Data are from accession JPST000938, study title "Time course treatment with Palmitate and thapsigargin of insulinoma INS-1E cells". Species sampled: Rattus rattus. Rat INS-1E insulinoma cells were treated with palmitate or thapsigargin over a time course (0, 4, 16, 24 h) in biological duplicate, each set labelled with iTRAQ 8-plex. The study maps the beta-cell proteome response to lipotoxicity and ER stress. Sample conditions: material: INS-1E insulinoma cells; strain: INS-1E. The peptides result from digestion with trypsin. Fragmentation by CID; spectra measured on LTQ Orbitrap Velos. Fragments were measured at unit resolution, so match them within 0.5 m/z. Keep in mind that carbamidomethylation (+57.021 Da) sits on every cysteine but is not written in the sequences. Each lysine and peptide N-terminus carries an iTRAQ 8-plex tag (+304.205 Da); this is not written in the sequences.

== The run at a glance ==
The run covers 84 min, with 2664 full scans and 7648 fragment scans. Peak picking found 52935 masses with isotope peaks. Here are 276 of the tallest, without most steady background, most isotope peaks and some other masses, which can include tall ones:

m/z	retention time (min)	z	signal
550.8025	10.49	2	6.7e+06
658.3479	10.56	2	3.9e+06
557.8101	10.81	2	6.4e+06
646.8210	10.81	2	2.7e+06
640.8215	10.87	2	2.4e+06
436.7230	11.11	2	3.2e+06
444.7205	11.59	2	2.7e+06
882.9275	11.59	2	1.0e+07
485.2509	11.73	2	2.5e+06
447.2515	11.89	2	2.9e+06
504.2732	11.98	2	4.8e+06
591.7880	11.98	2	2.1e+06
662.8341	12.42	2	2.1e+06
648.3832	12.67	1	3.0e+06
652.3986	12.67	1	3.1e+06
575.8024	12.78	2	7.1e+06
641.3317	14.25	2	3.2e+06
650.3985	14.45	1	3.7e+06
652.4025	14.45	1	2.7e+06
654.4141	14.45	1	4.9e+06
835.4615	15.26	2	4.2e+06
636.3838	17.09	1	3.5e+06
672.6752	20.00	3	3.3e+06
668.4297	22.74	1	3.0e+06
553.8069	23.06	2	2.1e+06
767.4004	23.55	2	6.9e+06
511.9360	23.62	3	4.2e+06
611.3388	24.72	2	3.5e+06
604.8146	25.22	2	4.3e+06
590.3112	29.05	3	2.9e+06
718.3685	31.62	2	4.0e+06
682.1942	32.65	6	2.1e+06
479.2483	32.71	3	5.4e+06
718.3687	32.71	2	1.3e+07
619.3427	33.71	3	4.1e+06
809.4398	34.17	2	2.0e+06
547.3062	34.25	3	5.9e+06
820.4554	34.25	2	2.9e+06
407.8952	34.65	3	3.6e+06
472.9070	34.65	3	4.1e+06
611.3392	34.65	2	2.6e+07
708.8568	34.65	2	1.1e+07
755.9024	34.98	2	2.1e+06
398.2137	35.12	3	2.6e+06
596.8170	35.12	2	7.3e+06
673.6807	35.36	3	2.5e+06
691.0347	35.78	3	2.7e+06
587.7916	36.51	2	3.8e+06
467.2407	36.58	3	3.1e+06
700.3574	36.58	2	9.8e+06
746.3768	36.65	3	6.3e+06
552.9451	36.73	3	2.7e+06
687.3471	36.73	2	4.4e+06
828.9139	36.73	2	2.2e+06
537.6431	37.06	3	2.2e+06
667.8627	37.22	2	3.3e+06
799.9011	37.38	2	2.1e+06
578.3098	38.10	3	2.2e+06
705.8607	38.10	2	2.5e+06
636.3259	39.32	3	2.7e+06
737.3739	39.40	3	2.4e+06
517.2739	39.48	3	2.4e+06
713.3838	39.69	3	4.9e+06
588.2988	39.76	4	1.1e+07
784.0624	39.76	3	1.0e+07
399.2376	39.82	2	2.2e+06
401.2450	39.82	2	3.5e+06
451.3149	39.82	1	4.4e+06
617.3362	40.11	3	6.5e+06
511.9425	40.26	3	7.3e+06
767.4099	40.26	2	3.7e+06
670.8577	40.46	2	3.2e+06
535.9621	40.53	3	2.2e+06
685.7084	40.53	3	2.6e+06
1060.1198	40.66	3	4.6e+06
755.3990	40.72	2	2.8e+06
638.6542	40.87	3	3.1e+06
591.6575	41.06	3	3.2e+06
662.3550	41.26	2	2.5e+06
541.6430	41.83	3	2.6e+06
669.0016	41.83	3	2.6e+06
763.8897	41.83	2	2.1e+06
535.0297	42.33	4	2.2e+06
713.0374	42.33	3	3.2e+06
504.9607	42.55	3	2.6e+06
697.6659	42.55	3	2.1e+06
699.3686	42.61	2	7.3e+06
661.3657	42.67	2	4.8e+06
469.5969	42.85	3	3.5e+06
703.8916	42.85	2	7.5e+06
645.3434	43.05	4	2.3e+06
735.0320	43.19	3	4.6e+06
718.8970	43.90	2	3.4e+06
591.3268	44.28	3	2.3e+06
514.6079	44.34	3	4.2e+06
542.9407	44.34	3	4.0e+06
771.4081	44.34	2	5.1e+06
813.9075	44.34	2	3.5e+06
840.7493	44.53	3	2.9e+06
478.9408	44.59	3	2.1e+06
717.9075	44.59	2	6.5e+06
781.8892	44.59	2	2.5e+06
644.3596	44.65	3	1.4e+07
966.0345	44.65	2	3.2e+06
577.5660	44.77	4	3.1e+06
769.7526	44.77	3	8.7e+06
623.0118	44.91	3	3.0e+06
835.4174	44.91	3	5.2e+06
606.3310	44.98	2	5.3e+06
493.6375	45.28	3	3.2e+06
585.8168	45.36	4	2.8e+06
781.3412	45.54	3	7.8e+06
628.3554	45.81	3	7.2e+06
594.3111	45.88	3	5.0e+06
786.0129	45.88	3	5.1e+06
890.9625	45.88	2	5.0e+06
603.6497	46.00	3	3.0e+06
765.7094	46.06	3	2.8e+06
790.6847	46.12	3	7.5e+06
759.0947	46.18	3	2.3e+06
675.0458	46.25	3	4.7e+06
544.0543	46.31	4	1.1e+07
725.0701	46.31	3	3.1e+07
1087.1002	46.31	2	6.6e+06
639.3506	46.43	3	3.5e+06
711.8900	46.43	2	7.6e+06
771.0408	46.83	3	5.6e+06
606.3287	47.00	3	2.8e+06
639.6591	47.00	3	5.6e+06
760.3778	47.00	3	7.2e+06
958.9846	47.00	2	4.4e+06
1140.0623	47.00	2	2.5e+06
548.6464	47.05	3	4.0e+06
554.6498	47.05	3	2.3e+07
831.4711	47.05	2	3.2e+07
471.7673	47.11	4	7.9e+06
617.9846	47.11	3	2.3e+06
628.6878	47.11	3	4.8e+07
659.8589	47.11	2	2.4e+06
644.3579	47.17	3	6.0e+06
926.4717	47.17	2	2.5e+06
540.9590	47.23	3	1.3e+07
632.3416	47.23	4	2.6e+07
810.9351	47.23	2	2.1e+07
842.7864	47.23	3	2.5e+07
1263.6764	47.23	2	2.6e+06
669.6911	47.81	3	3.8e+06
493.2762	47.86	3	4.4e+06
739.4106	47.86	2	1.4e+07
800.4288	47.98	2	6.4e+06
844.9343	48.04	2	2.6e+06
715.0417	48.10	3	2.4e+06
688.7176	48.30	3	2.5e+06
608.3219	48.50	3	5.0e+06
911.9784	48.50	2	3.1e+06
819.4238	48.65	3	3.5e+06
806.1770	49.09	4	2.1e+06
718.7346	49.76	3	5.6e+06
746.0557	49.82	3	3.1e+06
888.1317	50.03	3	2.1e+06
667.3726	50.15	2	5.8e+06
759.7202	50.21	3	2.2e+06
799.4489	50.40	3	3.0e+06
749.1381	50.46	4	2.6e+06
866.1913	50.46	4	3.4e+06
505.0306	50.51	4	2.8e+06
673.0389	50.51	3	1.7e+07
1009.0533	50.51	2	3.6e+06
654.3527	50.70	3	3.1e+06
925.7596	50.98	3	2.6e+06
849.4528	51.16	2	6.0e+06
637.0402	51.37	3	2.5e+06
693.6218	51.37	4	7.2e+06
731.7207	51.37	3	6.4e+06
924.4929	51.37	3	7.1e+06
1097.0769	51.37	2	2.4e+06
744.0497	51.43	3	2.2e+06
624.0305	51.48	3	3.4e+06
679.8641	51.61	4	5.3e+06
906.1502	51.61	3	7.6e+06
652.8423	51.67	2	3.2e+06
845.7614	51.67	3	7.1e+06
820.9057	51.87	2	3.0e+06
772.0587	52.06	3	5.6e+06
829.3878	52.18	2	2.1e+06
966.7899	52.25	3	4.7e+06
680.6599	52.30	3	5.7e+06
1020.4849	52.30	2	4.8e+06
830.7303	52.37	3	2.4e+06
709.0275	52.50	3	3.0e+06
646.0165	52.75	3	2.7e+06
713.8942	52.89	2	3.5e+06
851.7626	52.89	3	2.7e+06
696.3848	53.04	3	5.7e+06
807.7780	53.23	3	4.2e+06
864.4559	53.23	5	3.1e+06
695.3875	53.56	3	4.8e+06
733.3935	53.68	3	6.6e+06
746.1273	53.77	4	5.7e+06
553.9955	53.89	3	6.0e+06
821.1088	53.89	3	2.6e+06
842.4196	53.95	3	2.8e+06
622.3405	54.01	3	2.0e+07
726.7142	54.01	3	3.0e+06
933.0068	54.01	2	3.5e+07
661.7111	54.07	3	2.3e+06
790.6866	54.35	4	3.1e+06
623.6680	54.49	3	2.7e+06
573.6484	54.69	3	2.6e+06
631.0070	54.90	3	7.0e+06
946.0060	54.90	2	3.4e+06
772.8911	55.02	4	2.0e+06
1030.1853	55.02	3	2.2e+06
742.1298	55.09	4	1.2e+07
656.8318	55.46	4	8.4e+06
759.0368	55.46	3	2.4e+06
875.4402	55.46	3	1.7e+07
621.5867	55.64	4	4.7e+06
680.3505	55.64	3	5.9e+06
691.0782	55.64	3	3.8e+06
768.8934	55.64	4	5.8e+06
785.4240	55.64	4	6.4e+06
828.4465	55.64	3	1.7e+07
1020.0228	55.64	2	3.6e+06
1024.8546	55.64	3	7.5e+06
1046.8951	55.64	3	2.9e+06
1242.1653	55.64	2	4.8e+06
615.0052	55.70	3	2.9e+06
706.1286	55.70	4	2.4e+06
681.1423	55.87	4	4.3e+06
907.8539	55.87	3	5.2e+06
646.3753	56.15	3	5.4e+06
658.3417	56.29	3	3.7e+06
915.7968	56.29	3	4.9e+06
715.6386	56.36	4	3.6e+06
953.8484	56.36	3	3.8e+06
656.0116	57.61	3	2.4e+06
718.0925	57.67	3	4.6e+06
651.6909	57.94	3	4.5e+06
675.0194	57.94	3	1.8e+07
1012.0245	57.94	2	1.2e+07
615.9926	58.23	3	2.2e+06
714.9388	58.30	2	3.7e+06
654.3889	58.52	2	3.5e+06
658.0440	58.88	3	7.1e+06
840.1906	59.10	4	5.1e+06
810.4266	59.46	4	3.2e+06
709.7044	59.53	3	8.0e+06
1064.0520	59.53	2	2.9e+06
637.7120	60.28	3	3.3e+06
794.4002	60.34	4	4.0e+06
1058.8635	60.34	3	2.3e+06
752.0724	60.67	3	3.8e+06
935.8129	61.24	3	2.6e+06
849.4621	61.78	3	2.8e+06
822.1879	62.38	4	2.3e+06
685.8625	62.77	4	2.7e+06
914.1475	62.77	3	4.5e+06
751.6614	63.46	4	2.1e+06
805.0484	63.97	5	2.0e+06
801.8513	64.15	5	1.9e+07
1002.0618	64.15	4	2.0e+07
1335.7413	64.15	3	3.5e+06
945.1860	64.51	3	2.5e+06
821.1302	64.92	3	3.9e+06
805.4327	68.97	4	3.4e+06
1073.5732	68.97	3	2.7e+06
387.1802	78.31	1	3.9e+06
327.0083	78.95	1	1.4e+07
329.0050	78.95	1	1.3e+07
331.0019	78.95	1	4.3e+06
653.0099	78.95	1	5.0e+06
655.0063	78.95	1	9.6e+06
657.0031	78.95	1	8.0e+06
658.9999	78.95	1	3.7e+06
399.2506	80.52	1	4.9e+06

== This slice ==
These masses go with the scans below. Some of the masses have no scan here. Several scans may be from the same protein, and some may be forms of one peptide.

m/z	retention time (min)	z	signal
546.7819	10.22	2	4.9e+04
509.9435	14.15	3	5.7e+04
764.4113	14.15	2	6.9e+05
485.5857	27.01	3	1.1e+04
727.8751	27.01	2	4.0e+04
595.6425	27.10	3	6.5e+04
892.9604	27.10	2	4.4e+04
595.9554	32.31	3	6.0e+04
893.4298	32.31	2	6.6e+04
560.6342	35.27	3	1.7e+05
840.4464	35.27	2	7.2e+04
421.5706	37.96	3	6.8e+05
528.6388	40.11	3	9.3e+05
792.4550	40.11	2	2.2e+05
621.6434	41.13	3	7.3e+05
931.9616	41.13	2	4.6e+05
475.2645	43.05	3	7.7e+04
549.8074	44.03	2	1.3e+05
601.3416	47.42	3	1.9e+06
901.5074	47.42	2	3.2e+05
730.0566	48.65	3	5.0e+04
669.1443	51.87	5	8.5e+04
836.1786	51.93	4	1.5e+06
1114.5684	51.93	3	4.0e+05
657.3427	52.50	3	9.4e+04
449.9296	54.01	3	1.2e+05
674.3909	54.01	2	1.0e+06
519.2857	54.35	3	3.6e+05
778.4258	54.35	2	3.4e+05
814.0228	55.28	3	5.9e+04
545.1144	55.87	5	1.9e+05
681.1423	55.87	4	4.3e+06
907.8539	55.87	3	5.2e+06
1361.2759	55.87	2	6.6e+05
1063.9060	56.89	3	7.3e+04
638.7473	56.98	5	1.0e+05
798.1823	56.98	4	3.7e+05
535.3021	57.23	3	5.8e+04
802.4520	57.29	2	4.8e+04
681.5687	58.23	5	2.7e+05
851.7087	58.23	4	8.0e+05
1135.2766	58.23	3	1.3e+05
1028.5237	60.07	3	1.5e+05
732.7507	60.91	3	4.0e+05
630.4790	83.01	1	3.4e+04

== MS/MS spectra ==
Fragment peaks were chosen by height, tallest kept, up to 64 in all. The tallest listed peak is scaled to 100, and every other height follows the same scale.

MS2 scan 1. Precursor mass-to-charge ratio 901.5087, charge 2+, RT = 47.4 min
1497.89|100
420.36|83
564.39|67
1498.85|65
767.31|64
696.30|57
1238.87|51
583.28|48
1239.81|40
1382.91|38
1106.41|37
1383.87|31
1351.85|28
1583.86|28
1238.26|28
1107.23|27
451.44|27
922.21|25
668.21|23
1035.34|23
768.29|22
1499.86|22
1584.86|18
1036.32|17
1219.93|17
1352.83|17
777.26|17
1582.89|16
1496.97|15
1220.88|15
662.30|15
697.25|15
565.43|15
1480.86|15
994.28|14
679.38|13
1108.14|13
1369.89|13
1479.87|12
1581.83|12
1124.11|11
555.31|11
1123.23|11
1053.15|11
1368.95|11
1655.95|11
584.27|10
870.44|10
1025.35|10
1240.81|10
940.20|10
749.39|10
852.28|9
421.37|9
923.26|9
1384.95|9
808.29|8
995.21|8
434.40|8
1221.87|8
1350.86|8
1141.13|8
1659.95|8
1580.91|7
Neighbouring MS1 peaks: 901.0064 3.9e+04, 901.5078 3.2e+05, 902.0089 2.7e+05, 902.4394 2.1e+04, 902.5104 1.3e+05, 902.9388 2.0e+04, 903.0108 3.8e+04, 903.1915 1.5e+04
Ranked matches:
- DYIALNEDLK, tentative, 50%
- DYLALNEDLK, tentative, 50%
The I/L forms fit the peaks equally well.
From: Class I histocompatibility antigen, Non-RT1.A alpha-1 chain (RT1-Aw2, P15978, Rattus norvegicus) (or a close relative)
Labelled peaks under the best match:
* 420.36 = b1
* 421.37 = b1 13C
* 434.40 = y1-NH3
* 451.44 = y1
* 555.31 = a2
* 564.39 = y2
* 565.43 = y2 13C
* 583.28 = b2
* 584.27 = b2 13C
* 662.30 = y3-NH3
* 668.21 = a3
* 679.38 = y3
* 696.30 = b3
* 697.25 = b3 13C
* 749.39 = b4-H2O
* 767.31 = b4
* 768.29 = b4 13C
* 808.29 = y4
* 1035.34 = y6
* 1036.32 = y6 13C
* 1106.41 = y7
* 1107.23 = y7 13C
* 1219.93 = y8
* 1220.88 = y8 13C
* 1238.87 = b8
* 1239.81 = b8 13C
* 1351.85 = b9
* 1352.83 = b9 13C
* 1382.91 = y9
* 1383.87 = y9 13C

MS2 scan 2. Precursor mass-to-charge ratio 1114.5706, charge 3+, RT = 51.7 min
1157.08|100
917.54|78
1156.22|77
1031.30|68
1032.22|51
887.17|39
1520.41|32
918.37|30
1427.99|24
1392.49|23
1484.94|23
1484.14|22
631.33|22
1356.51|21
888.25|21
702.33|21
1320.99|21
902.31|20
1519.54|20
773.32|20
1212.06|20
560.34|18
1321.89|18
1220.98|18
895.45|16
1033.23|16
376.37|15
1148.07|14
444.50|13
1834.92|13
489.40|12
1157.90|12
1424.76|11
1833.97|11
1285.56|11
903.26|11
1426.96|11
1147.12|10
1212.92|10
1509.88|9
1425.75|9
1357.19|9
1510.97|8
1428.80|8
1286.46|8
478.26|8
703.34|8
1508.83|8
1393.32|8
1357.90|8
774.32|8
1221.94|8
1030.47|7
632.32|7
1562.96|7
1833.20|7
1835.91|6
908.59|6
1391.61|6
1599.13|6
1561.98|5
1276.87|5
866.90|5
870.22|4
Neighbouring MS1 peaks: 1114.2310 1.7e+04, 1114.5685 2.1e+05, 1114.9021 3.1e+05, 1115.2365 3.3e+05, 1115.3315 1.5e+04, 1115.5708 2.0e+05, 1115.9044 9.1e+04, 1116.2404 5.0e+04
Ranked matches:
- ALAAAAEEPPPADTPAASVSAFDLGEQRER, firm, 99%
From: Centromere protein V (Cenpv, D4A9A3, Rattus norvegicus)
Labelled peaks:
* 376.37 = b1
* 489.40 = b2
* 560.34 = b3
* 631.33 = b4
* 632.32 = b4 13C
* 702.33 = b5
* 703.34 = b5 13C
* 773.32 = b6
* 866.90 = y16(2+)
* 870.22 = y7-NH3
* 887.17 = y7
* 888.25 = y7 13C
* 902.31 = b7
* 903.26 = b7 13C
* 917.54 = y17(2+)
* 1031.30 = b8
* 1032.22 = b8 13C
* 1147.12 = y22-H2O(2+)
* 1156.22 = y22(2+)
* 1220.98 = y23(2+)
* 1285.56 = y24(2+)
* 1320.99 = y25(2+)
* 1356.51 = y26(2+)
* 1391.61 = y27(2+)
* 1426.96 = y28(2+)
* 1484.14 = y29(2+)
* 1508.83 = b13
* 1509.88 = b13 13C
* 1519.54 = b28(2+)
* 1833.97 = y17
* 1834.92 = y17 13C

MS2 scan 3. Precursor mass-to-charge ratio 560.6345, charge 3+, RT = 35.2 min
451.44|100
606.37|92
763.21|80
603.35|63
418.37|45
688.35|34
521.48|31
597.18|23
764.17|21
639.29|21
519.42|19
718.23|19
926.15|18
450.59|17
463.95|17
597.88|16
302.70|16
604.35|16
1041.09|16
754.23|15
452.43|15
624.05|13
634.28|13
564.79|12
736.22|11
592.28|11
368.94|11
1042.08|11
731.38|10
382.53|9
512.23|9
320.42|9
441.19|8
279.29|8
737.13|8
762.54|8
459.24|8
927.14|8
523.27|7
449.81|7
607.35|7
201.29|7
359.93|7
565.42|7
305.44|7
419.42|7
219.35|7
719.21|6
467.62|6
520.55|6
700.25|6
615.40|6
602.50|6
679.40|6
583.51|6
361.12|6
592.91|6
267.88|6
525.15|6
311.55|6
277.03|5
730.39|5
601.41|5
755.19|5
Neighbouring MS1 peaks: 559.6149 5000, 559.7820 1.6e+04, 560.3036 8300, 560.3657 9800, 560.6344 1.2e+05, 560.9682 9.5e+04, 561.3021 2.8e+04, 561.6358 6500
Ranked matches:
- LTDEYDSTK, firm, 99%
From: Secretogranin-3 (Scg3, P47868, Rattus norvegicus)
Labelled peaks:
* 320.42 = y3(2+)
* 382.53 = b4(2+)
* 418.37 = b1
* 419.42 = b1 13C
* 451.44 = y1
* 452.43 = y1 13C
* 459.24 = y5(2+)
* 463.95 = b5(2+)
* 512.23 = b6-H2O(2+)
* 519.42 = b2
* 520.55 = b2 13C
* 521.48 = b6(2+)
* 564.79 = b7(2+)
* 606.37 = a3 or b8-H2O(2+)
* 615.40 = b8(2+)
* 634.28 = b3
* 639.29 = y3
* 754.23 = y4
* 755.19 = y4 13C
* 763.21 = b4
* 764.17 = b4 13C

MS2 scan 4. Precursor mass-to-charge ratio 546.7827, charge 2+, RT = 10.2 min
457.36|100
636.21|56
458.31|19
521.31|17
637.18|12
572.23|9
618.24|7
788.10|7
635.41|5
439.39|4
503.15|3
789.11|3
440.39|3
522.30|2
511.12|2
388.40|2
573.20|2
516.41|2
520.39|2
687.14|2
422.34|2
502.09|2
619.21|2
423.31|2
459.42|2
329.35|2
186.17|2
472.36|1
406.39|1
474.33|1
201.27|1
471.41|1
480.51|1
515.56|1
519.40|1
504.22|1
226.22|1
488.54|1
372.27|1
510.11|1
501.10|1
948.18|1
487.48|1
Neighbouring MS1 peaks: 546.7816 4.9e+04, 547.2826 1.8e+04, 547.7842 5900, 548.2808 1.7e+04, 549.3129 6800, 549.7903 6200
Ranked matches:
- TDDPQGR, good, 95%
From: Damage-specific DNA binding protein 1 (Ddb1, A0ABK0LHY0, Rattus norvegicus)
Labelled peaks:
* 457.36 = y4
* 458.31 = y4 13C
* 503.15 = b2-H2O
* 504.22 = b2-H2O 13C
* 521.31 = b2
* 522.30 = b2 13C
* 572.23 = y5
* 573.20 = y5 13C
* 618.24 = b3-H2O
* 619.21 = b3-H2O 13C
* 636.21 = b3
* 637.18 = b3 13C

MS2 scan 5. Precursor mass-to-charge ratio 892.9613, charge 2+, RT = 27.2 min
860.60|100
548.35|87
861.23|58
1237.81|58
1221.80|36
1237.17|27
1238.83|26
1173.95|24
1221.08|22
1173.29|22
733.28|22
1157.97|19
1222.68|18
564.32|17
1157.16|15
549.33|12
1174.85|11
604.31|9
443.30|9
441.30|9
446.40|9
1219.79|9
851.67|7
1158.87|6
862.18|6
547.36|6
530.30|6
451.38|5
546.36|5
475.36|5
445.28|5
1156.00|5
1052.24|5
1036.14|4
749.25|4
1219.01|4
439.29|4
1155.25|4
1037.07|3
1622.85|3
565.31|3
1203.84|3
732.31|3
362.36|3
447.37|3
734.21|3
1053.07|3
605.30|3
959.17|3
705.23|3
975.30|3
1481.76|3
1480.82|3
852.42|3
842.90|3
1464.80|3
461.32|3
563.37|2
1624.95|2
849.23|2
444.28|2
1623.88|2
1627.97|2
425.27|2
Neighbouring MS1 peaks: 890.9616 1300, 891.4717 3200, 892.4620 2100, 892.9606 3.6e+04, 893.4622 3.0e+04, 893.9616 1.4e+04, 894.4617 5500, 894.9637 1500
Ranked matches:
- GLEEPEM[+31.9898]DPK, good, 90%
From: Heterogeneous nuclear ribonucleoprotein U-like protein 2 (Hnrnpul2, A6HZV0, Rattus norvegicus)
Labelled peaks:
* 362.36 = b1
* 451.38 = y1
* 475.36 = b2
* 530.30 = y2-H2O
* 548.35 = y2
* 549.33 = y2 13C
* 604.31 = b3
* 605.30 = b3 13C
* 705.23 = a4
* 733.28 = b4
* 734.21 = b4 13C
* 1237.81 = b8
* 1238.83 = b8 13C

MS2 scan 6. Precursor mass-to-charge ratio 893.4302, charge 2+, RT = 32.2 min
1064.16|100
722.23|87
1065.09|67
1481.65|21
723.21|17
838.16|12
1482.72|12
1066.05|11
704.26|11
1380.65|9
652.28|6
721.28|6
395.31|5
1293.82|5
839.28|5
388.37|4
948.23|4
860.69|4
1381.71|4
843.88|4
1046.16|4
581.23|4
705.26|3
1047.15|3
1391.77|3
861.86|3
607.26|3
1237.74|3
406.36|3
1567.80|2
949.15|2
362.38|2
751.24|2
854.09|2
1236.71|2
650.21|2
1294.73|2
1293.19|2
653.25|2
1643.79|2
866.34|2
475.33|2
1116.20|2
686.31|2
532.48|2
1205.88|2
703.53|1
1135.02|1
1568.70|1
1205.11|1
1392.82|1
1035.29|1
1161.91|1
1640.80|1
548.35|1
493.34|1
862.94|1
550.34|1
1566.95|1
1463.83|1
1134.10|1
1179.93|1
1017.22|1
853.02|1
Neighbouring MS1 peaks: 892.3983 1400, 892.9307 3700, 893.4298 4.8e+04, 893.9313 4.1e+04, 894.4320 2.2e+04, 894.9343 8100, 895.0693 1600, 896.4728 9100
Ranked matches:
- TSGGDPESVAGEYGR, firm, 99%
From: Eukaryotic translation initiation factor 3 subunit L (Eif3l, G3V7G9, Rattus norvegicus)
Labelled peaks:
* 395.31 = y3
* 406.36 = b1
* 581.23 = y5
* 607.26 = b4
* 652.28 = y6
* 653.25 = y6 13C
* 704.26 = b5-H2O
* 705.26 = b5-H2O 13C
* 722.23 = b5
* 723.21 = b5 13C
* 751.24 = y7
* 838.16 = y8
* 839.28 = y8 13C
* 948.23 = b7
* 949.15 = b7 13C
* 1064.16 = y10
* 1065.09 = y10 13C
* 1236.71 = y12
* 1380.65 = y14
* 1381.71 = y14 13C
* 1391.77 = b12
* 1392.82 = b12 13C

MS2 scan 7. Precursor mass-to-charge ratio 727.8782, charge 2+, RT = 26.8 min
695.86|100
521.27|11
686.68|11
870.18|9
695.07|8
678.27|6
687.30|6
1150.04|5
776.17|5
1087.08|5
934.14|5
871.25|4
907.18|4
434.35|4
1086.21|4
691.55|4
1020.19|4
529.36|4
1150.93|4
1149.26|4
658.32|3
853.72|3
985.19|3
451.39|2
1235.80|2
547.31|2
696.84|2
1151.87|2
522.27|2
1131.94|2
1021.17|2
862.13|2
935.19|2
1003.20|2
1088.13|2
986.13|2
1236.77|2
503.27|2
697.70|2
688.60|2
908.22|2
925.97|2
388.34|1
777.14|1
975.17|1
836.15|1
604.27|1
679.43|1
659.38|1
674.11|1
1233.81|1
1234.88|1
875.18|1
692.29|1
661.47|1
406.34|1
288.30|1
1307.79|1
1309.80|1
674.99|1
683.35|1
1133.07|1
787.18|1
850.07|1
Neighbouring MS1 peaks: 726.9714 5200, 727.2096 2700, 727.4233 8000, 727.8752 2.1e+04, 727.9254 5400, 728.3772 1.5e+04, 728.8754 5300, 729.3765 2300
Ranked matches:
- TDM[+15.9949]EEIIQR, good, 90%
From: Polyadenylate-binding protein-interacting protein 1 (Paip1, A0A0G2JVP5, Rattus norvegicus)
Labelled peaks:
* 521.27 = b2
* 522.27 = b2 13C
* 529.36 = y4
* 658.32 = y5
* 659.38 = y5 13C

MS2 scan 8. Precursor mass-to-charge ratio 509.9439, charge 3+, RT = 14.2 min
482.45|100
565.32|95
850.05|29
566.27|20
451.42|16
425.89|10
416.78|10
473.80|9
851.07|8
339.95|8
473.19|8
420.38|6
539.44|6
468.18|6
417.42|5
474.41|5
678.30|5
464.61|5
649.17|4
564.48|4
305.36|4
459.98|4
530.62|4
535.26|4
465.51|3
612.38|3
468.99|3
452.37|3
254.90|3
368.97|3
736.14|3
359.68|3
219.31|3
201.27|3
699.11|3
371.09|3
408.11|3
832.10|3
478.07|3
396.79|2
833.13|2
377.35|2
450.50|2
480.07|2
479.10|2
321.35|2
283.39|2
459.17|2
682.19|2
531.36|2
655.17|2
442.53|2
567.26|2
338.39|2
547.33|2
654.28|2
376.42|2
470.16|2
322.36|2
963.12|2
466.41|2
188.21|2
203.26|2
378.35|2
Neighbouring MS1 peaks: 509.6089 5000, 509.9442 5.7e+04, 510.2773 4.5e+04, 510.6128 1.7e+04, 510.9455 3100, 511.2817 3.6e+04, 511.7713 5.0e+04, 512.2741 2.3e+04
Ranked matches:
- DDNSNLGGK, firm, 99%
From: Secretogranin-3 (Scg3, P47868, Rattus norvegicus)
Labelled peaks:
* 339.95 = y4(2+)
* 396.79 = y5(2+)
* 416.78 = b5-H2O(2+)
* 420.38 = b1
* 425.89 = b5(2+)
* 451.42 = y1
* 452.37 = y1 13C
* 482.45 = b6(2+)
* 535.26 = b2
* 565.32 = y3
* 566.27 = y3 13C
* 649.17 = b3
* 678.30 = y4
* 850.05 = b5
* 851.07 = b5 13C

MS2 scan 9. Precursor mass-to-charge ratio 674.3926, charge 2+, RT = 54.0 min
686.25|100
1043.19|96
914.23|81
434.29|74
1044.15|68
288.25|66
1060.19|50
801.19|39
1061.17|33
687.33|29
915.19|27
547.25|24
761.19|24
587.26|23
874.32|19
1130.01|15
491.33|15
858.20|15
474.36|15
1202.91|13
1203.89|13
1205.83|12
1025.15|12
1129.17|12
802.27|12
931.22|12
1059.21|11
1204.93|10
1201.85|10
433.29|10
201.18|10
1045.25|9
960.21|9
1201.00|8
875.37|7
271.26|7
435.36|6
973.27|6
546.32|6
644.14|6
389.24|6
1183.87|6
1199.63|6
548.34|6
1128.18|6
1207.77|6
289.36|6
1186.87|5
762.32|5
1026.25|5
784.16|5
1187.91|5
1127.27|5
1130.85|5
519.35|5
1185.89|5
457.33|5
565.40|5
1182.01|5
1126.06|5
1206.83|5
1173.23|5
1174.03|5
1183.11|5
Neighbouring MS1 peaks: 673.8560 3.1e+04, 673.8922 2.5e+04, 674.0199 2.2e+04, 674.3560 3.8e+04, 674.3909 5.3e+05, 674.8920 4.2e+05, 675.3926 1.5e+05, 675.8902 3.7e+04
Ranked matches:
- ELDVLGELR, firm, 99%
From: Golgin B1 (Golgb1, G3V6A8, Rattus norvegicus)
Labelled peaks:
* 288.25 = y2
* 434.29 = b1
* 435.36 = b1 13C
* 519.35 = a2
* 547.25 = b2
* 548.34 = b2 13C
* 587.26 = y5
* 644.14 = b3-H2O
* 686.25 = y6
* 687.33 = y6 13C
* 761.19 = b4
* 762.32 = b4 13C
* 784.16 = y7-NH3
* 801.19 = y7
* 802.27 = y7 13C
* 874.32 = b5
* 875.37 = b5 13C
* 914.23 = y8
* 915.19 = y8 13C
* 931.22 = b6
* 1060.19 = b7
* 1061.17 = b7 13C

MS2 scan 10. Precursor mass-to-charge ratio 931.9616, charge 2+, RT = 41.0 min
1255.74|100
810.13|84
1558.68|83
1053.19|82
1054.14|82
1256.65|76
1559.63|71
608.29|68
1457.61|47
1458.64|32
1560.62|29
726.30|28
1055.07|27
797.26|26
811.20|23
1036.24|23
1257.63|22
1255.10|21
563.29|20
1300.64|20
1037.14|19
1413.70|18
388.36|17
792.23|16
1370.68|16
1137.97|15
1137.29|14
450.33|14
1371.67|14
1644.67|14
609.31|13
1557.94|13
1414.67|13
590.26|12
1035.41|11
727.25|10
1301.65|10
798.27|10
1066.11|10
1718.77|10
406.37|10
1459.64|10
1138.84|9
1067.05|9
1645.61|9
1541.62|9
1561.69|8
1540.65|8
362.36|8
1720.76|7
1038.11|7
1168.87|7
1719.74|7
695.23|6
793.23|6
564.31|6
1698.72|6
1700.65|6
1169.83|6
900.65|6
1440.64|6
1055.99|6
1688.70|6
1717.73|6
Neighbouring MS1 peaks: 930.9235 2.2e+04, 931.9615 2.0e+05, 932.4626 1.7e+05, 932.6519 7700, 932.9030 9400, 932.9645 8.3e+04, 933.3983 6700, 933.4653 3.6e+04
Ranked matches:
- TSDSDQQAYLFQR, firm, 99%
From: Optineurin (Optn, Q8R5M4, Rattus norvegicus)
Labelled peaks:
* 406.37 = b1
* 450.33 = y3
* 563.29 = y4
* 564.31 = y4 13C
* 590.26 = b3-H2O
* 608.29 = b3
* 609.31 = b3 13C
* 695.23 = b4
* 726.30 = y5
* 727.25 = y5 13C
* 792.23 = b5-H2O
* 793.23 = b5-H2O 13C
* 797.26 = y6
* 798.27 = y6 13C
* 810.13 = b5
* 811.20 = b5 13C
* 1053.19 = y8
* 1137.29 = b8
* 1255.74 = y10
* 1256.65 = y10 13C
* 1300.64 = b9
* 1301.65 = b9 13C
* 1370.68 = y11
* 1371.67 = y11 13C
* 1413.70 = b10
* 1414.67 = b10 13C
* 1440.64 = y12-NH3
* 1457.61 = y12
* 1458.64 = y12 13C
* 1688.70 = b12

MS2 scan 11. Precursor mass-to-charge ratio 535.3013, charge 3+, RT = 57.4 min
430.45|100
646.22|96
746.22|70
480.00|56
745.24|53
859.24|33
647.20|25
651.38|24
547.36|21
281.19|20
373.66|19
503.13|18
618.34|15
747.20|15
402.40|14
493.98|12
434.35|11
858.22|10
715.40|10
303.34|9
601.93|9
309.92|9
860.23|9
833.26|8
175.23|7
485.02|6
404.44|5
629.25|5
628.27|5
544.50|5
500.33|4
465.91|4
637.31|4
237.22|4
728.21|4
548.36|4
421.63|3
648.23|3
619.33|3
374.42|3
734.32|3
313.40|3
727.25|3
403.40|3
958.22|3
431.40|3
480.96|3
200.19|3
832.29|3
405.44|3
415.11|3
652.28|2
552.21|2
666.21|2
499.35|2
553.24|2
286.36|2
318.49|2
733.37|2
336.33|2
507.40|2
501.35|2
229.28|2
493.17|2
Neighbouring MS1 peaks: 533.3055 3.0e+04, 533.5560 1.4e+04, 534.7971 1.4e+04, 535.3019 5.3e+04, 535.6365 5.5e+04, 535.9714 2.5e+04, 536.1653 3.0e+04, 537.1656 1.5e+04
Ranked matches:
- EIAQLVEDVQR, firm, 99%
From: Homeobox protein cut-like 1 (Cux1, P53565, Rattus norvegicus)
Labelled peaks:
* 175.23 = y1
* 303.34 = y2
* 309.92 = b3(2+)
* 373.66 = y6(2+) or b4(2+)
* 402.40 = y3
* 403.40 = y3 13C
* 430.45 = b5(2+)
* 434.35 = b1
* 480.00 = b6(2+)
* 493.98 = y8(2+)
* 544.50 = b7(2+)
* 547.36 = b2
* 548.36 = b2 13C
* 601.93 = b8(2+)
* 618.34 = b3
* 619.33 = b3 13C
* 628.27 = y5-H2O
* 646.22 = y5
* 647.20 = y5 13C
* 651.38 = b9(2+)
* 715.40 = b10(2+)
* 745.24 = y6
* 746.22 = b4
* 747.20 = b4 13C
* 858.22 = y7
* 859.24 = b5
* 860.23 = b5 13C

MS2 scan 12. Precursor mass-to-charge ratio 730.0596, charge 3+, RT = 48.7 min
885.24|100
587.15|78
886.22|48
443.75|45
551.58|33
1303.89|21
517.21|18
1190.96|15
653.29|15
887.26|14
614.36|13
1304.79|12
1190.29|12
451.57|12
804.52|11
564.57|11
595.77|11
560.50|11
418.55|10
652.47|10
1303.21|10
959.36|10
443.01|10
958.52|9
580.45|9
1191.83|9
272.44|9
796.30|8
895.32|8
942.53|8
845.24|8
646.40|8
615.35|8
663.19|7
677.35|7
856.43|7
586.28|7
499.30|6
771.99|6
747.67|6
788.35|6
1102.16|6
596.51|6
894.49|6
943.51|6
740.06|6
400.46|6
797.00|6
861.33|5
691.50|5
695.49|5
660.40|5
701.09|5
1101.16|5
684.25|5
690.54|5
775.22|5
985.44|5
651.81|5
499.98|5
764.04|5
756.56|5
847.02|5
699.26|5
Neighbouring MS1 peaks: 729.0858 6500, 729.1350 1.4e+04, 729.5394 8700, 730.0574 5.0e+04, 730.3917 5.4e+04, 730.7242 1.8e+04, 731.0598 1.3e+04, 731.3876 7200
Ranked matches:
- ILEDQESALPAAM[+15.9949]VQPR, firm, 99%
From: 6-phosphogluconolactonase (Pgls, P85971, Rattus norvegicus)
Labelled peaks:
* 499.30 = y4
* 499.98 = y9(2+)
* 560.50 = b7(2+)
* 587.15 = b8-H2O(2+)
* 595.77 = b8(2+)
* 646.40 = y5
* 652.47 = b9(2+)
* 660.40 = b3
* 701.09 = b10(2+)
* 771.99 = b12(2+)
* 788.35 = y7
* 895.32 = b14(2+)
* 959.36 = b15(2+)
* 1303.89 = b9
* 1304.79 = b9 13C

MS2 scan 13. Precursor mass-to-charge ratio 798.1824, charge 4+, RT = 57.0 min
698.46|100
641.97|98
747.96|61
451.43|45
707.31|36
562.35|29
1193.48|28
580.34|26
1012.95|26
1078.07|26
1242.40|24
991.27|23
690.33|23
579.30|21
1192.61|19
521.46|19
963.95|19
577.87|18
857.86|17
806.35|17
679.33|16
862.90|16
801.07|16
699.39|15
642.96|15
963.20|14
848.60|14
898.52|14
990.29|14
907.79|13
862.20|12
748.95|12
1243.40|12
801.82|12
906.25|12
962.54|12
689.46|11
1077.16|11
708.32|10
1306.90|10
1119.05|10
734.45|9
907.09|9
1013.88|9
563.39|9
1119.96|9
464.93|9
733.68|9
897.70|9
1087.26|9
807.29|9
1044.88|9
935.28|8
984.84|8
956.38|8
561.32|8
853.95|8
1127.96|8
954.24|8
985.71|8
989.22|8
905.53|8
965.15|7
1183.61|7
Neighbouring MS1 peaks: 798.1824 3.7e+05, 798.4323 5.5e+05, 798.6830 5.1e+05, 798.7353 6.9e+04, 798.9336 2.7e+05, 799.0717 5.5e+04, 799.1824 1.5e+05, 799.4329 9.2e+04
Ranked matches:
- LHEDELLQLVTQSDVETEVQQK, firm, 99%
From: Golgin B1 (Golgb1, G3V6A8, Rattus norvegicus)
Labelled peaks:
* 451.43 = y1
* 464.93 = b5(2+)
* 521.46 = b6(2+)
* 561.32 = y2-H2O
* 577.87 = b7(2+)
* 579.30 = y2
* 641.97 = b8(2+)
* 690.33 = y3-NH3 or y9(2+)
* 698.46 = b9(2+)
* 707.31 = y3
* 708.32 = y3 13C
* 747.96 = b10(2+)
* 806.35 = y4
* 807.29 = y4 13C
* 848.60 = y12(2+)
* 906.25 = b13(2+)
* 935.28 = y5
* 1012.95 = b15(2+)
* 1127.96 = b17(2+)
* 1183.61 = b18-H2O(2+)
* 1192.61 = b18(2+)
* 1242.40 = b19(2+)

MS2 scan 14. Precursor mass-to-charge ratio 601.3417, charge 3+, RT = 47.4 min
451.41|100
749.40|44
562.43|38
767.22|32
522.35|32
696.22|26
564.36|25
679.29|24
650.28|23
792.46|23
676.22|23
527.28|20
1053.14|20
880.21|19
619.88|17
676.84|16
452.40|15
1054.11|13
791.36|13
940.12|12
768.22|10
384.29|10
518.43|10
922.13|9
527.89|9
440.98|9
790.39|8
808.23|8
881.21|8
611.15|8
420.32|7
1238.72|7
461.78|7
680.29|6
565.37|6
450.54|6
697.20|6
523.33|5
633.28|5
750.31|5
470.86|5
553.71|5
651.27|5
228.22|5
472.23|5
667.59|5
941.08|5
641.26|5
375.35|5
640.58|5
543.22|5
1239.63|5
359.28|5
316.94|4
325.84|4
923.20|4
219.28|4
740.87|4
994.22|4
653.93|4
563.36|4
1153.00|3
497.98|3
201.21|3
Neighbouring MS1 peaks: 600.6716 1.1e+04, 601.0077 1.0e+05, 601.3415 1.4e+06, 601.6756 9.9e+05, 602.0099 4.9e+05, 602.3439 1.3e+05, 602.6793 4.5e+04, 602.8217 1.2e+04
Ranked matches:
- DYIALNEDLK, fair, 80%
- DYLALNEDLK, speculative, 15%
The I/L forms fit the peaks equally well.
From: Class I histocompatibility antigen, Non-RT1.A alpha-1 chain (RT1-Aw2, P15978, Rattus norvegicus) (or a close relative)
Labelled peaks under the best match:
* 384.29 = b4(2+)
* 440.98 = b5(2+)
* 451.41 = y1
* 452.40 = y1 13C
* 461.78 = y5(2+)
* 518.43 = y6(2+)
* 562.43 = b7(2+)
* 564.36 = y2
* 565.37 = y2 13C
* 619.88 = b8(2+)
* 676.22 = b9(2+)
* 679.29 = y3
* 680.29 = y3 13C
* 696.22 = b3
* 697.20 = b3 13C
* 749.40 = b4-H2O
* 750.31 = b4-H2O 13C
* 767.22 = b4
* 768.22 = b4 13C
* 790.39 = y4-H2O
* 791.36 = y4-NH3
* 808.23 = y4
* 880.21 = b5
* 881.21 = b5 13C
* 922.13 = y5
* 923.20 = y5 13C
* 994.22 = b6

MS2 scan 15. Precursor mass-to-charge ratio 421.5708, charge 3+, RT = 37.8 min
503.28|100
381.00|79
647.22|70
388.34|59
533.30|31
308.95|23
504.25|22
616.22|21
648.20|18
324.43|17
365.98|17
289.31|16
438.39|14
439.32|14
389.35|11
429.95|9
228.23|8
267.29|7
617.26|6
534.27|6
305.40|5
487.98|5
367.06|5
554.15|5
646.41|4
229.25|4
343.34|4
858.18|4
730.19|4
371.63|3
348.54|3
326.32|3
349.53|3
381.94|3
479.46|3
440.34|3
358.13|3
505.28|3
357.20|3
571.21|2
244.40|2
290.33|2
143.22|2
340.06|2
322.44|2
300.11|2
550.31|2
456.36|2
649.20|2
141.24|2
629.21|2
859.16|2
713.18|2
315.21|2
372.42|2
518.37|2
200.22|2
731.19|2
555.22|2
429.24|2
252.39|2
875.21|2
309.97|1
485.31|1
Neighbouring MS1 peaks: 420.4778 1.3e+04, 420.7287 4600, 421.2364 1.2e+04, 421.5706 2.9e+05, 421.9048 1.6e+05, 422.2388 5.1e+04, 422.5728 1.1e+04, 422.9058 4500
Ranked matches:
- IDNLDVNR, tentative, 40%
- DINLDVNR, tentative, 40%
- anything else, speculative, 20%
More than one peptide fits the precursor and some of the fragments.
Labelled peaks under the best match:
* 289.31 = y2
* 308.95 = y5(2+)
* 324.43 = b3(2+)
* 365.98 = y6(2+)
* 381.00 = b4(2+)
* 388.34 = y3
* 389.35 = y3 13C
* 438.39 = b5(2+)
* 487.98 = b6(2+)
* 503.28 = y4
* 504.25 = y4 13C
* 533.30 = b2
* 534.27 = b2 13C
* 616.22 = y5
* 617.26 = y5 13C
* 647.22 = b3
* 648.20 = b3 13C

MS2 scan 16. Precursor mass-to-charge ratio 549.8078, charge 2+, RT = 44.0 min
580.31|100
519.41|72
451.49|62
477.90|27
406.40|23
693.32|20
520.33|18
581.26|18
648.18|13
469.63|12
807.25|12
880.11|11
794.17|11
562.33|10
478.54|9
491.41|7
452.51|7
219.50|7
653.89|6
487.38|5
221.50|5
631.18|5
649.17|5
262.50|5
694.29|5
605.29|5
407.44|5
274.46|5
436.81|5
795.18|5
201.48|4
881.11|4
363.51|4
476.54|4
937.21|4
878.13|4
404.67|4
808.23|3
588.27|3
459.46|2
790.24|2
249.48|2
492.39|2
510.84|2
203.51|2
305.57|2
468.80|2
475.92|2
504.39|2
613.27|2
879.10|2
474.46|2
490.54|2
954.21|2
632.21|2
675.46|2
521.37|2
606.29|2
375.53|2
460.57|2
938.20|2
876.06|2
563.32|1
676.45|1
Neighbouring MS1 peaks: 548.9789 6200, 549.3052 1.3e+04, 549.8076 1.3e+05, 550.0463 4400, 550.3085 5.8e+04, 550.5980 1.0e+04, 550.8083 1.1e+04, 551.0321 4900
Ranked matches: none found

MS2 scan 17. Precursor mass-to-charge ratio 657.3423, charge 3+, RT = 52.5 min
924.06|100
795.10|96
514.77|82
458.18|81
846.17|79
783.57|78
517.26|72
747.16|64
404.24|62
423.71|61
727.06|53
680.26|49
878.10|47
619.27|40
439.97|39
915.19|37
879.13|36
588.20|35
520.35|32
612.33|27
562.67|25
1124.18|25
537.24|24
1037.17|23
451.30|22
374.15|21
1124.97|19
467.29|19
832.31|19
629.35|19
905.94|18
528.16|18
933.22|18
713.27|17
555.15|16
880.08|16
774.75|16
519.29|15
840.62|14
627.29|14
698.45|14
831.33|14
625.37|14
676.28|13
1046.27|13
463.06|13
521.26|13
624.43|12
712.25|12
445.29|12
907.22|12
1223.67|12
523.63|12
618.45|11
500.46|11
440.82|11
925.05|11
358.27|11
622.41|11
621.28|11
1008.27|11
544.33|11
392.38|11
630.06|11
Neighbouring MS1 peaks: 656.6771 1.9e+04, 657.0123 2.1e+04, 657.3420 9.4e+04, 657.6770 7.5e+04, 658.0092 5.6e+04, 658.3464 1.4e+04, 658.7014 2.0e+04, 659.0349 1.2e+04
Ranked matches:
- SQVQVSLEDYINDR, firm, 99%
From: Hepatocyte nuclear factor 4-alpha (Hnf4a, P22449, Rattus norvegicus)
Labelled peaks:
* 404.24 = y3
* 514.77 = b7-H2O(2+)
* 517.26 = y4
* 519.29 = y8(2+)
* 523.63 = b7(2+)
* 562.67 = y9(2+)
* 588.20 = b8(2+)
* 612.33 = y10(2+)
* 619.27 = b3
* 676.28 = y11(2+)
* 680.26 = y5
* 727.06 = b10(2+)
* 747.16 = b4
* 774.75 = b11-H2O(2+)
* 783.57 = b11(2+)
* 795.10 = y6
* 840.62 = b12(2+)
* 846.17 = b5
* 915.19 = b6-H2O
* 924.06 = y7
* 925.05 = y7 13C
* 933.22 = b6
* 1037.17 = y8
* 1046.27 = b7
* 1124.18 = y9

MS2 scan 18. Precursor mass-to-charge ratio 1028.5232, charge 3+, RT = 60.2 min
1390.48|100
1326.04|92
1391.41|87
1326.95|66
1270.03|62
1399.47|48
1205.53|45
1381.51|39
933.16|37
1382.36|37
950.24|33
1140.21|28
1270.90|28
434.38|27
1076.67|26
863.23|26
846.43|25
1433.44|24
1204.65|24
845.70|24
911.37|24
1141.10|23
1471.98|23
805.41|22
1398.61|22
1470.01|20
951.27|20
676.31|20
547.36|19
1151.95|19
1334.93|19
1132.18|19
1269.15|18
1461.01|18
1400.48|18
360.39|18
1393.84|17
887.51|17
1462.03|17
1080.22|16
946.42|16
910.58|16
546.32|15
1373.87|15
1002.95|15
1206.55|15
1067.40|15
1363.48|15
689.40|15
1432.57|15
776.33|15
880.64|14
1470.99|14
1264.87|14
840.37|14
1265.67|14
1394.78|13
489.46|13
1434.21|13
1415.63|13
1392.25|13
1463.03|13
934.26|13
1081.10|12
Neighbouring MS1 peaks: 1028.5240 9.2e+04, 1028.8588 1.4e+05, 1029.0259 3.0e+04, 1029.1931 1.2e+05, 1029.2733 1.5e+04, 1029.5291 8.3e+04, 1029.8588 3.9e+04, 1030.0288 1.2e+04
Ranked matches:
- ELEEQFALEAGGYQAGAARLEEELR, firm, 99%
From: Peripherin (Prph, P21807, Rattus norvegicus)
Labelled peaks:
* 434.38 = b1
* 546.32 = y4
* 547.36 = b2
* 676.31 = b3
* 805.41 = b4
* 846.43 = y16(2+) or y23(3+)
* 910.58 = y17(2+)
* 1002.95 = y19(2+)
* 1204.65 = y22(2+)
* 1205.53 = b20(2+)
* 1269.15 = y23(2+)
* 1270.03 = b21(2+)
* 1326.04 = y24(2+)
* 1393.84 = b9
* 1394.78 = b9 13C
* 1398.61 = b23(2+)

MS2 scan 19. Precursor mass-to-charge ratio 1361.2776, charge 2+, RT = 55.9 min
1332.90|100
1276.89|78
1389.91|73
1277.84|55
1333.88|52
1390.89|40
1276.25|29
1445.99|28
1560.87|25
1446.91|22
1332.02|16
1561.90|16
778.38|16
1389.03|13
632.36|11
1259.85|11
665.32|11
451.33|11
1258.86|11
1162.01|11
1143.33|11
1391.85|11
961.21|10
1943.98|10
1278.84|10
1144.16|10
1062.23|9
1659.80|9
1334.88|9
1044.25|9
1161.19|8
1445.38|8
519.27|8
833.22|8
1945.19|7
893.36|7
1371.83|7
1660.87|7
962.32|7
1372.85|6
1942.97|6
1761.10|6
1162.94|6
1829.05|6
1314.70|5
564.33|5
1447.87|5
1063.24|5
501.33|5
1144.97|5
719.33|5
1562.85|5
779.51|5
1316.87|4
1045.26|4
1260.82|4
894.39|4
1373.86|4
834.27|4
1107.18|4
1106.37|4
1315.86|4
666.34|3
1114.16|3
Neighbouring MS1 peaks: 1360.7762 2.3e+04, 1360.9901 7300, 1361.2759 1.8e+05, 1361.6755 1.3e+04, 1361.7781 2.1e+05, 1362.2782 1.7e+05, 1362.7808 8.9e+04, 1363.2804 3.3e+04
Ranked matches:
- TILSNQTVDIPENVDITLK, firm, 99%
From: Large ribosomal subunit protein uL6 (Rpl9, P17077, Rattus norvegicus)
Labelled peaks:
* 451.33 = y1
* 501.33 = b2-H2O
* 519.27 = b2
* 564.33 = y2
* 632.36 = b3
* 665.32 = y3
* 666.34 = y3 13C
* 719.33 = b4
* 778.38 = y4
* 779.51 = y4 13C
* 893.36 = y5
* 894.39 = y5 13C
* 1258.86 = b9-H2O
* 1259.85 = b9-NH3
* 1260.82 = b9-NH3 13C
* 1276.89 = b9
* 1277.84 = b9 13C
* 1314.70 = y9-H2O
* 1332.90 = y9
* 1333.88 = y9 13C
* 1371.83 = b10-H2O
* 1389.91 = b10
* 1390.89 = b10 13C
* 1445.99 = y10
* 1446.91 = y10 13C
* 1560.87 = y11
* 1561.90 = y11 13C
* 1659.80 = y12
* 1660.87 = y12 13C
* 1761.10 = y13
* 1829.05 = b14
* 1943.98 = b15

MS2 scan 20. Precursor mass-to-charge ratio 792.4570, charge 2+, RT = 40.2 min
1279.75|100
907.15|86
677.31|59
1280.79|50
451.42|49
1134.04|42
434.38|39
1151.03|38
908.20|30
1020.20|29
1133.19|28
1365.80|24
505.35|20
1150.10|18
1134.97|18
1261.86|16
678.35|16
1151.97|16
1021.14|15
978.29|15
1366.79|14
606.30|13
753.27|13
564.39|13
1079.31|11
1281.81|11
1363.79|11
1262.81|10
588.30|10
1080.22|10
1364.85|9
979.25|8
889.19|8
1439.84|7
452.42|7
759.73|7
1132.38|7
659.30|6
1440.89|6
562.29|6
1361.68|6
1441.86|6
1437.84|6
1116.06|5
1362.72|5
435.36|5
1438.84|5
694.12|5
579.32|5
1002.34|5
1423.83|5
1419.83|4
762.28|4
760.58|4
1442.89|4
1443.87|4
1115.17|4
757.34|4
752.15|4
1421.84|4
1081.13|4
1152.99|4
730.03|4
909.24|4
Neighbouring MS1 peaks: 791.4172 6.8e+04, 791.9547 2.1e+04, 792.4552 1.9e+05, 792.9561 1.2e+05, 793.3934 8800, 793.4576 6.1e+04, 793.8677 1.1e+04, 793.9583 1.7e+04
Ranked matches:
- EATADDLIK, firm, 99%
From: Damage-specific DNA binding protein 1 (Ddb1, A0ABK0LHY0, Rattus norvegicus)
Labelled peaks:
* 434.38 = b1
* 435.36 = b1 13C
* 451.42 = y1
* 452.42 = y1 13C
* 505.35 = b2
* 564.39 = y2
* 588.30 = b3-H2O
* 606.30 = b3
* 677.31 = b4 or y3
* 907.15 = b6 or y5
* 978.29 = y6
* 979.25 = y6 13C
* 1002.34 = b7-H2O
* 1079.31 = y7

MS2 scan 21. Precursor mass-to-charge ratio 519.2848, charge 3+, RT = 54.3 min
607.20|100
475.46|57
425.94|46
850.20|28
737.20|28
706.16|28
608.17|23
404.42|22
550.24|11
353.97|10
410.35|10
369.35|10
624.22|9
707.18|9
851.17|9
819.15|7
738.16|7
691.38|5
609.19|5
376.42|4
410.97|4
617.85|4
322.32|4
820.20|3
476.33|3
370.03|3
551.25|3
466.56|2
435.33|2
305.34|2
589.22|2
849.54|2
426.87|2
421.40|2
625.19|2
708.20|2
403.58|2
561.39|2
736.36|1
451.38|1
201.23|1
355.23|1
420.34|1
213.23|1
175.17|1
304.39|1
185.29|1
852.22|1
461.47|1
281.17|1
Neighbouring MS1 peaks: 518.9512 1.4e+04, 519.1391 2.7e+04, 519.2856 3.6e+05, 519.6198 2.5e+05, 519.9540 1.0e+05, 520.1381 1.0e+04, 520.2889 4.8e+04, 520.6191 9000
Ranked matches:
- GDFILVGDLM[+15.9949]R, firm, 99%
From: Damage-specific DNA binding protein 1 (Ddb1, A0ABK0LHY0, Rattus norvegicus)
Labelled peaks:
* 353.97 = y6(2+)
* 369.35 = b4(2+)
* 410.35 = y7(2+)
* 425.94 = b5(2+)
* 475.46 = b6(2+)
* 550.24 = y4
* 551.25 = y4 13C
* 607.20 = y5
* 608.17 = y5 13C
* 617.85 = b9(2+)
* 624.22 = b3
* 625.19 = b3 13C
* 691.38 = b10(2+)
* 706.16 = y6
* 707.18 = y6 13C
* 737.20 = b4
* 738.16 = b4 13C
* 819.15 = y7
* 820.20 = y7 13C
* 850.20 = b5
* 851.17 = b5 13C

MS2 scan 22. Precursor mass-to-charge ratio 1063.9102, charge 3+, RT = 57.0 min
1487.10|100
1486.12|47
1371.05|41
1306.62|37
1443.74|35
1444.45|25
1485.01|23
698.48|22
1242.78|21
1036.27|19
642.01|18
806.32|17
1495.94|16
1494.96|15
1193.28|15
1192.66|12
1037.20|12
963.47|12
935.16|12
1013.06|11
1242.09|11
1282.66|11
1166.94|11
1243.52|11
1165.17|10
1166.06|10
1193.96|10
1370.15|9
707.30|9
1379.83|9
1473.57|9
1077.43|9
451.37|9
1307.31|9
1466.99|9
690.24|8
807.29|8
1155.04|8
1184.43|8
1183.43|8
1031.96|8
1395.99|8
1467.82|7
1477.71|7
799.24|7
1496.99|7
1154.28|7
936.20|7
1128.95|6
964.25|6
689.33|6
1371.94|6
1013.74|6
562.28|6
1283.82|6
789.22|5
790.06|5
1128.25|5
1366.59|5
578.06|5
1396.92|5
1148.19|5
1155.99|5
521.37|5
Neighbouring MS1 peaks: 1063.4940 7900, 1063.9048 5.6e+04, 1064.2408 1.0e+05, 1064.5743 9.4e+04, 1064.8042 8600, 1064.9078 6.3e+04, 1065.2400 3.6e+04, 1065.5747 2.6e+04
Same neutral mass as scan 13, in a different charge state and at about the same time. Recurring here: that scan's b8(2+), b9(2+), b15(2+), b18(2+), b19(2+), y3, y4 and y5.
Ranked matches:
- LHEDELLQLVTQSDVETEVQQK, firm, 99%
From: Golgin B1 (Golgb1, G3V6A8, Rattus norvegicus)
Labelled peaks:
* 642.01 = b8(2+)
* 690.24 = y9(2+) or y3-NH3
* 698.48 = b9(2+)
* 707.30 = y3
* 799.24 = b4
* 806.32 = y4
* 807.29 = y4 13C
* 935.16 = y5
* 936.20 = y5 13C
* 963.47 = b14(2+)
* 1013.06 = b15(2+)
* 1036.27 = y6
* 1037.20 = y6 13C
* 1077.43 = b16(2+)
* 1154.28 = b7
* 1165.17 = y7
* 1183.43 = b18-H2O(2+)
* 1192.66 = b18(2+)
* 1242.09 = b19(2+)
* 1282.66 = b8
* 1283.82 = b8 13C
* 1306.62 = b20(2+)
* 1370.15 = b21(2+)
* 1477.71 = b10-NH3

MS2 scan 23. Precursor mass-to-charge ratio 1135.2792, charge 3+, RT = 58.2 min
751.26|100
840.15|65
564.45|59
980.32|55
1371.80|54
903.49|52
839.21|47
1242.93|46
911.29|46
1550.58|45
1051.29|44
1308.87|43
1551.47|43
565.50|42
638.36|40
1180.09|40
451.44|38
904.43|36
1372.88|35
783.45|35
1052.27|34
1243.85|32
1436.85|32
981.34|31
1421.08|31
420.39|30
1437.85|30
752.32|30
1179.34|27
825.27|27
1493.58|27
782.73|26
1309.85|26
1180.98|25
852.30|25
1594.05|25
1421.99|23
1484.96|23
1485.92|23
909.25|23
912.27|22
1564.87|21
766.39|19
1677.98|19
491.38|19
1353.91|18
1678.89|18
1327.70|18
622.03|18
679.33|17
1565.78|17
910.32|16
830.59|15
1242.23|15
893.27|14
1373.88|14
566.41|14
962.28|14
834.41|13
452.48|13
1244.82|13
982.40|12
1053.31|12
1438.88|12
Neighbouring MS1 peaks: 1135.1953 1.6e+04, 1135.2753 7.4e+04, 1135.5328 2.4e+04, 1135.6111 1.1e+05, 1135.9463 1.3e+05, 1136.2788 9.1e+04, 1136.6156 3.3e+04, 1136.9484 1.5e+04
Ranked matches:
- DAFITQAQEQQIELLEIPEHSDIK, firm, 99%
From: CWF19-like protein 1 (Cwf19l1, A6JHE9, Rattus norvegicus)
Labelled peaks:
* 420.39 = b1
* 451.44 = y1
* 452.48 = y1 13C
* 491.38 = b2
* 564.45 = y2
* 622.03 = y8(2+)
* 638.36 = b3
* 679.33 = y3
* 751.26 = b4
* 752.32 = b4 13C
* 766.39 = y4
* 830.59 = b12-H2O(2+)
* 834.41 = b5-H2O
* 903.49 = y5
* 904.43 = y5 13C
* 1242.23 = b19-H2O(2+)
* 1242.93 = y8
* 1243.85 = y8 13C
* 1308.87 = b9
* 1309.85 = b9 13C
* 1327.70 = y20(2+)
* 1371.80 = y9
* 1372.88 = y9 13C
* 1421.08 = b22(2+)
* 1436.85 = b10
* 1437.85 = b10 13C
* 1484.96 = y10
* 1485.92 = y10 13C
* 1564.87 = b11
* 1565.78 = b11 13C
* 1677.98 = b12
* 1678.89 = b12 13C

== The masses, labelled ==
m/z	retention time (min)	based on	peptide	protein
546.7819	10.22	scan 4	TDDPQGR	Ddb1
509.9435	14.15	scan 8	DDNSNLGGK	Scg3
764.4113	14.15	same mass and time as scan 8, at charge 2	DDNSNLGGK	Scg3
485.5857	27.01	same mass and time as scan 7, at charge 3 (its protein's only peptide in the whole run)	TDM[+15.9949]EEIIQR	Paip1 (rests on one peptide)
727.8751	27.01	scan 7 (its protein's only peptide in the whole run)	TDM[+15.9949]EEIIQR	Paip1 (rests on one peptide)
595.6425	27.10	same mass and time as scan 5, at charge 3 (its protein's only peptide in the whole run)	GLEEPEM[+31.9898]DPK	Hnrnpul2 (rests on one peptide)
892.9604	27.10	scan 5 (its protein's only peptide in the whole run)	GLEEPEM[+31.9898]DPK	Hnrnpul2 (rests on one peptide)
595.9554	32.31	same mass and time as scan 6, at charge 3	TSGGDPESVAGEYGR	Eif3l
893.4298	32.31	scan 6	TSGGDPESVAGEYGR	Eif3l
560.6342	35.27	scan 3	LTDEYDSTK	Scg3
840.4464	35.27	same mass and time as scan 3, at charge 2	LTDEYDSTK	Scg3
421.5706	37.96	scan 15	IDNLDVNR (only a guess)	-
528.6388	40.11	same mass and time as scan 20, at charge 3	EATADDLIK	Ddb1
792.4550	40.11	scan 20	EATADDLIK	Ddb1
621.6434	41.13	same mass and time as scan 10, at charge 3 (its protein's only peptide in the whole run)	TSDSDQQAYLFQR	Optn (rests on one peptide)
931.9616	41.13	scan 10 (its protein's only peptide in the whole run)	TSDSDQQAYLFQR	Optn (rests on one peptide)
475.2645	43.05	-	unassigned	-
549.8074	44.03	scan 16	unassigned	-
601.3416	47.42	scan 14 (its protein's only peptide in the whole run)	DYIALNEDLK (I or L uncertain)	RT1-Aw2 (or a close relative) (rests on one peptide)
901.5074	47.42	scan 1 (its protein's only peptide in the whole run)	DYIALNEDLK (I or L uncertain)	RT1-Aw2 (or a close relative) (rests on one peptide)
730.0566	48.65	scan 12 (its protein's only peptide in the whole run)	ILEDQESALPAAM[+15.9949]VQPR	Pgls (rests on one peptide)
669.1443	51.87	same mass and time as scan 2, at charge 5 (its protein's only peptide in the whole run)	ALAAAAEEPPPADTPAASVSAFDLGEQRER	Cenpv (rests on one peptide)
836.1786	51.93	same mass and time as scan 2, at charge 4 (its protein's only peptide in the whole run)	ALAAAAEEPPPADTPAASVSAFDLGEQRER	Cenpv (rests on one peptide)
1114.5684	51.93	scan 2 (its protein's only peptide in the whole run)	ALAAAAEEPPPADTPAASVSAFDLGEQRER	Cenpv (rests on one peptide)
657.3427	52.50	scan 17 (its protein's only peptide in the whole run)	SQVQVSLEDYINDR	Hnf4a (rests on one peptide)
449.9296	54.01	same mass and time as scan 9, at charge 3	ELDVLGELR	Golgb1
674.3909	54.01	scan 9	ELDVLGELR	Golgb1
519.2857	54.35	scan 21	GDFILVGDLM[+15.9949]R	Ddb1
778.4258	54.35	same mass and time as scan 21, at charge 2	GDFILVGDLM[+15.9949]R	Ddb1
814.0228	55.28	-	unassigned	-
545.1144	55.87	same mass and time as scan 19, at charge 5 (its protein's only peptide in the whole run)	TILSNQTVDIPENVDITLK	Rpl9 (rests on one peptide)
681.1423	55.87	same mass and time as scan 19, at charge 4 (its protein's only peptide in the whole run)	TILSNQTVDIPENVDITLK	Rpl9 (rests on one peptide)
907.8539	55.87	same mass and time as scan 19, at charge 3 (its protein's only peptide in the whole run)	TILSNQTVDIPENVDITLK	Rpl9 (rests on one peptide)
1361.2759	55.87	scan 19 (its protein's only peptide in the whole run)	TILSNQTVDIPENVDITLK	Rpl9 (rests on one peptide)
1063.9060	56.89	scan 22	LHEDELLQLVTQSDVETEVQQK	Golgb1
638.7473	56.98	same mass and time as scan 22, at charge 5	LHEDELLQLVTQSDVETEVQQK	Golgb1
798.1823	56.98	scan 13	LHEDELLQLVTQSDVETEVQQK	Golgb1
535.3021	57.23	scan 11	EIAQLVEDVQR	Cux1
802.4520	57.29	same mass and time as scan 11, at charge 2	EIAQLVEDVQR	Cux1
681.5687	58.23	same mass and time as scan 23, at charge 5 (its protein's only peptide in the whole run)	DAFITQAQEQQIELLEIPEHSDIK	Cwf19l1 (rests on one peptide)
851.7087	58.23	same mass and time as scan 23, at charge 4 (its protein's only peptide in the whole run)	DAFITQAQEQQIELLEIPEHSDIK	Cwf19l1 (rests on one peptide)
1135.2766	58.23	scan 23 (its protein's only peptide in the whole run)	DAFITQAQEQQIELLEIPEHSDIK	Cwf19l1 (rests on one peptide)
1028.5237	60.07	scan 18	ELEEQFALEAGGYQAGAARLEEELR	Prph
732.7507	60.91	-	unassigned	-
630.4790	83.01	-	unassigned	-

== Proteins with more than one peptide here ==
- Scans 3 and 8: 2 peptides of Secretogranin-3 (Scg3, P47868, Rattus norvegicus). These scans cover residues 119-127 and 392-400 of its 471 residues.
- Scans 4, 20 and 21: 3 peptides of Damage-specific DNA binding protein 1 (Ddb1, A0ABK0LHY0, Rattus norvegicus). These scans cover residues 194-200, 930-940 and 1135-1143 of its 1152 residues.
- Scans 9, 13 and 22: 2 peptides of Golgin B1 (Golgb1, G3V6A8, Rattus norvegicus). These scans cover residues 238-259 and 747-755 of its 3228 residues.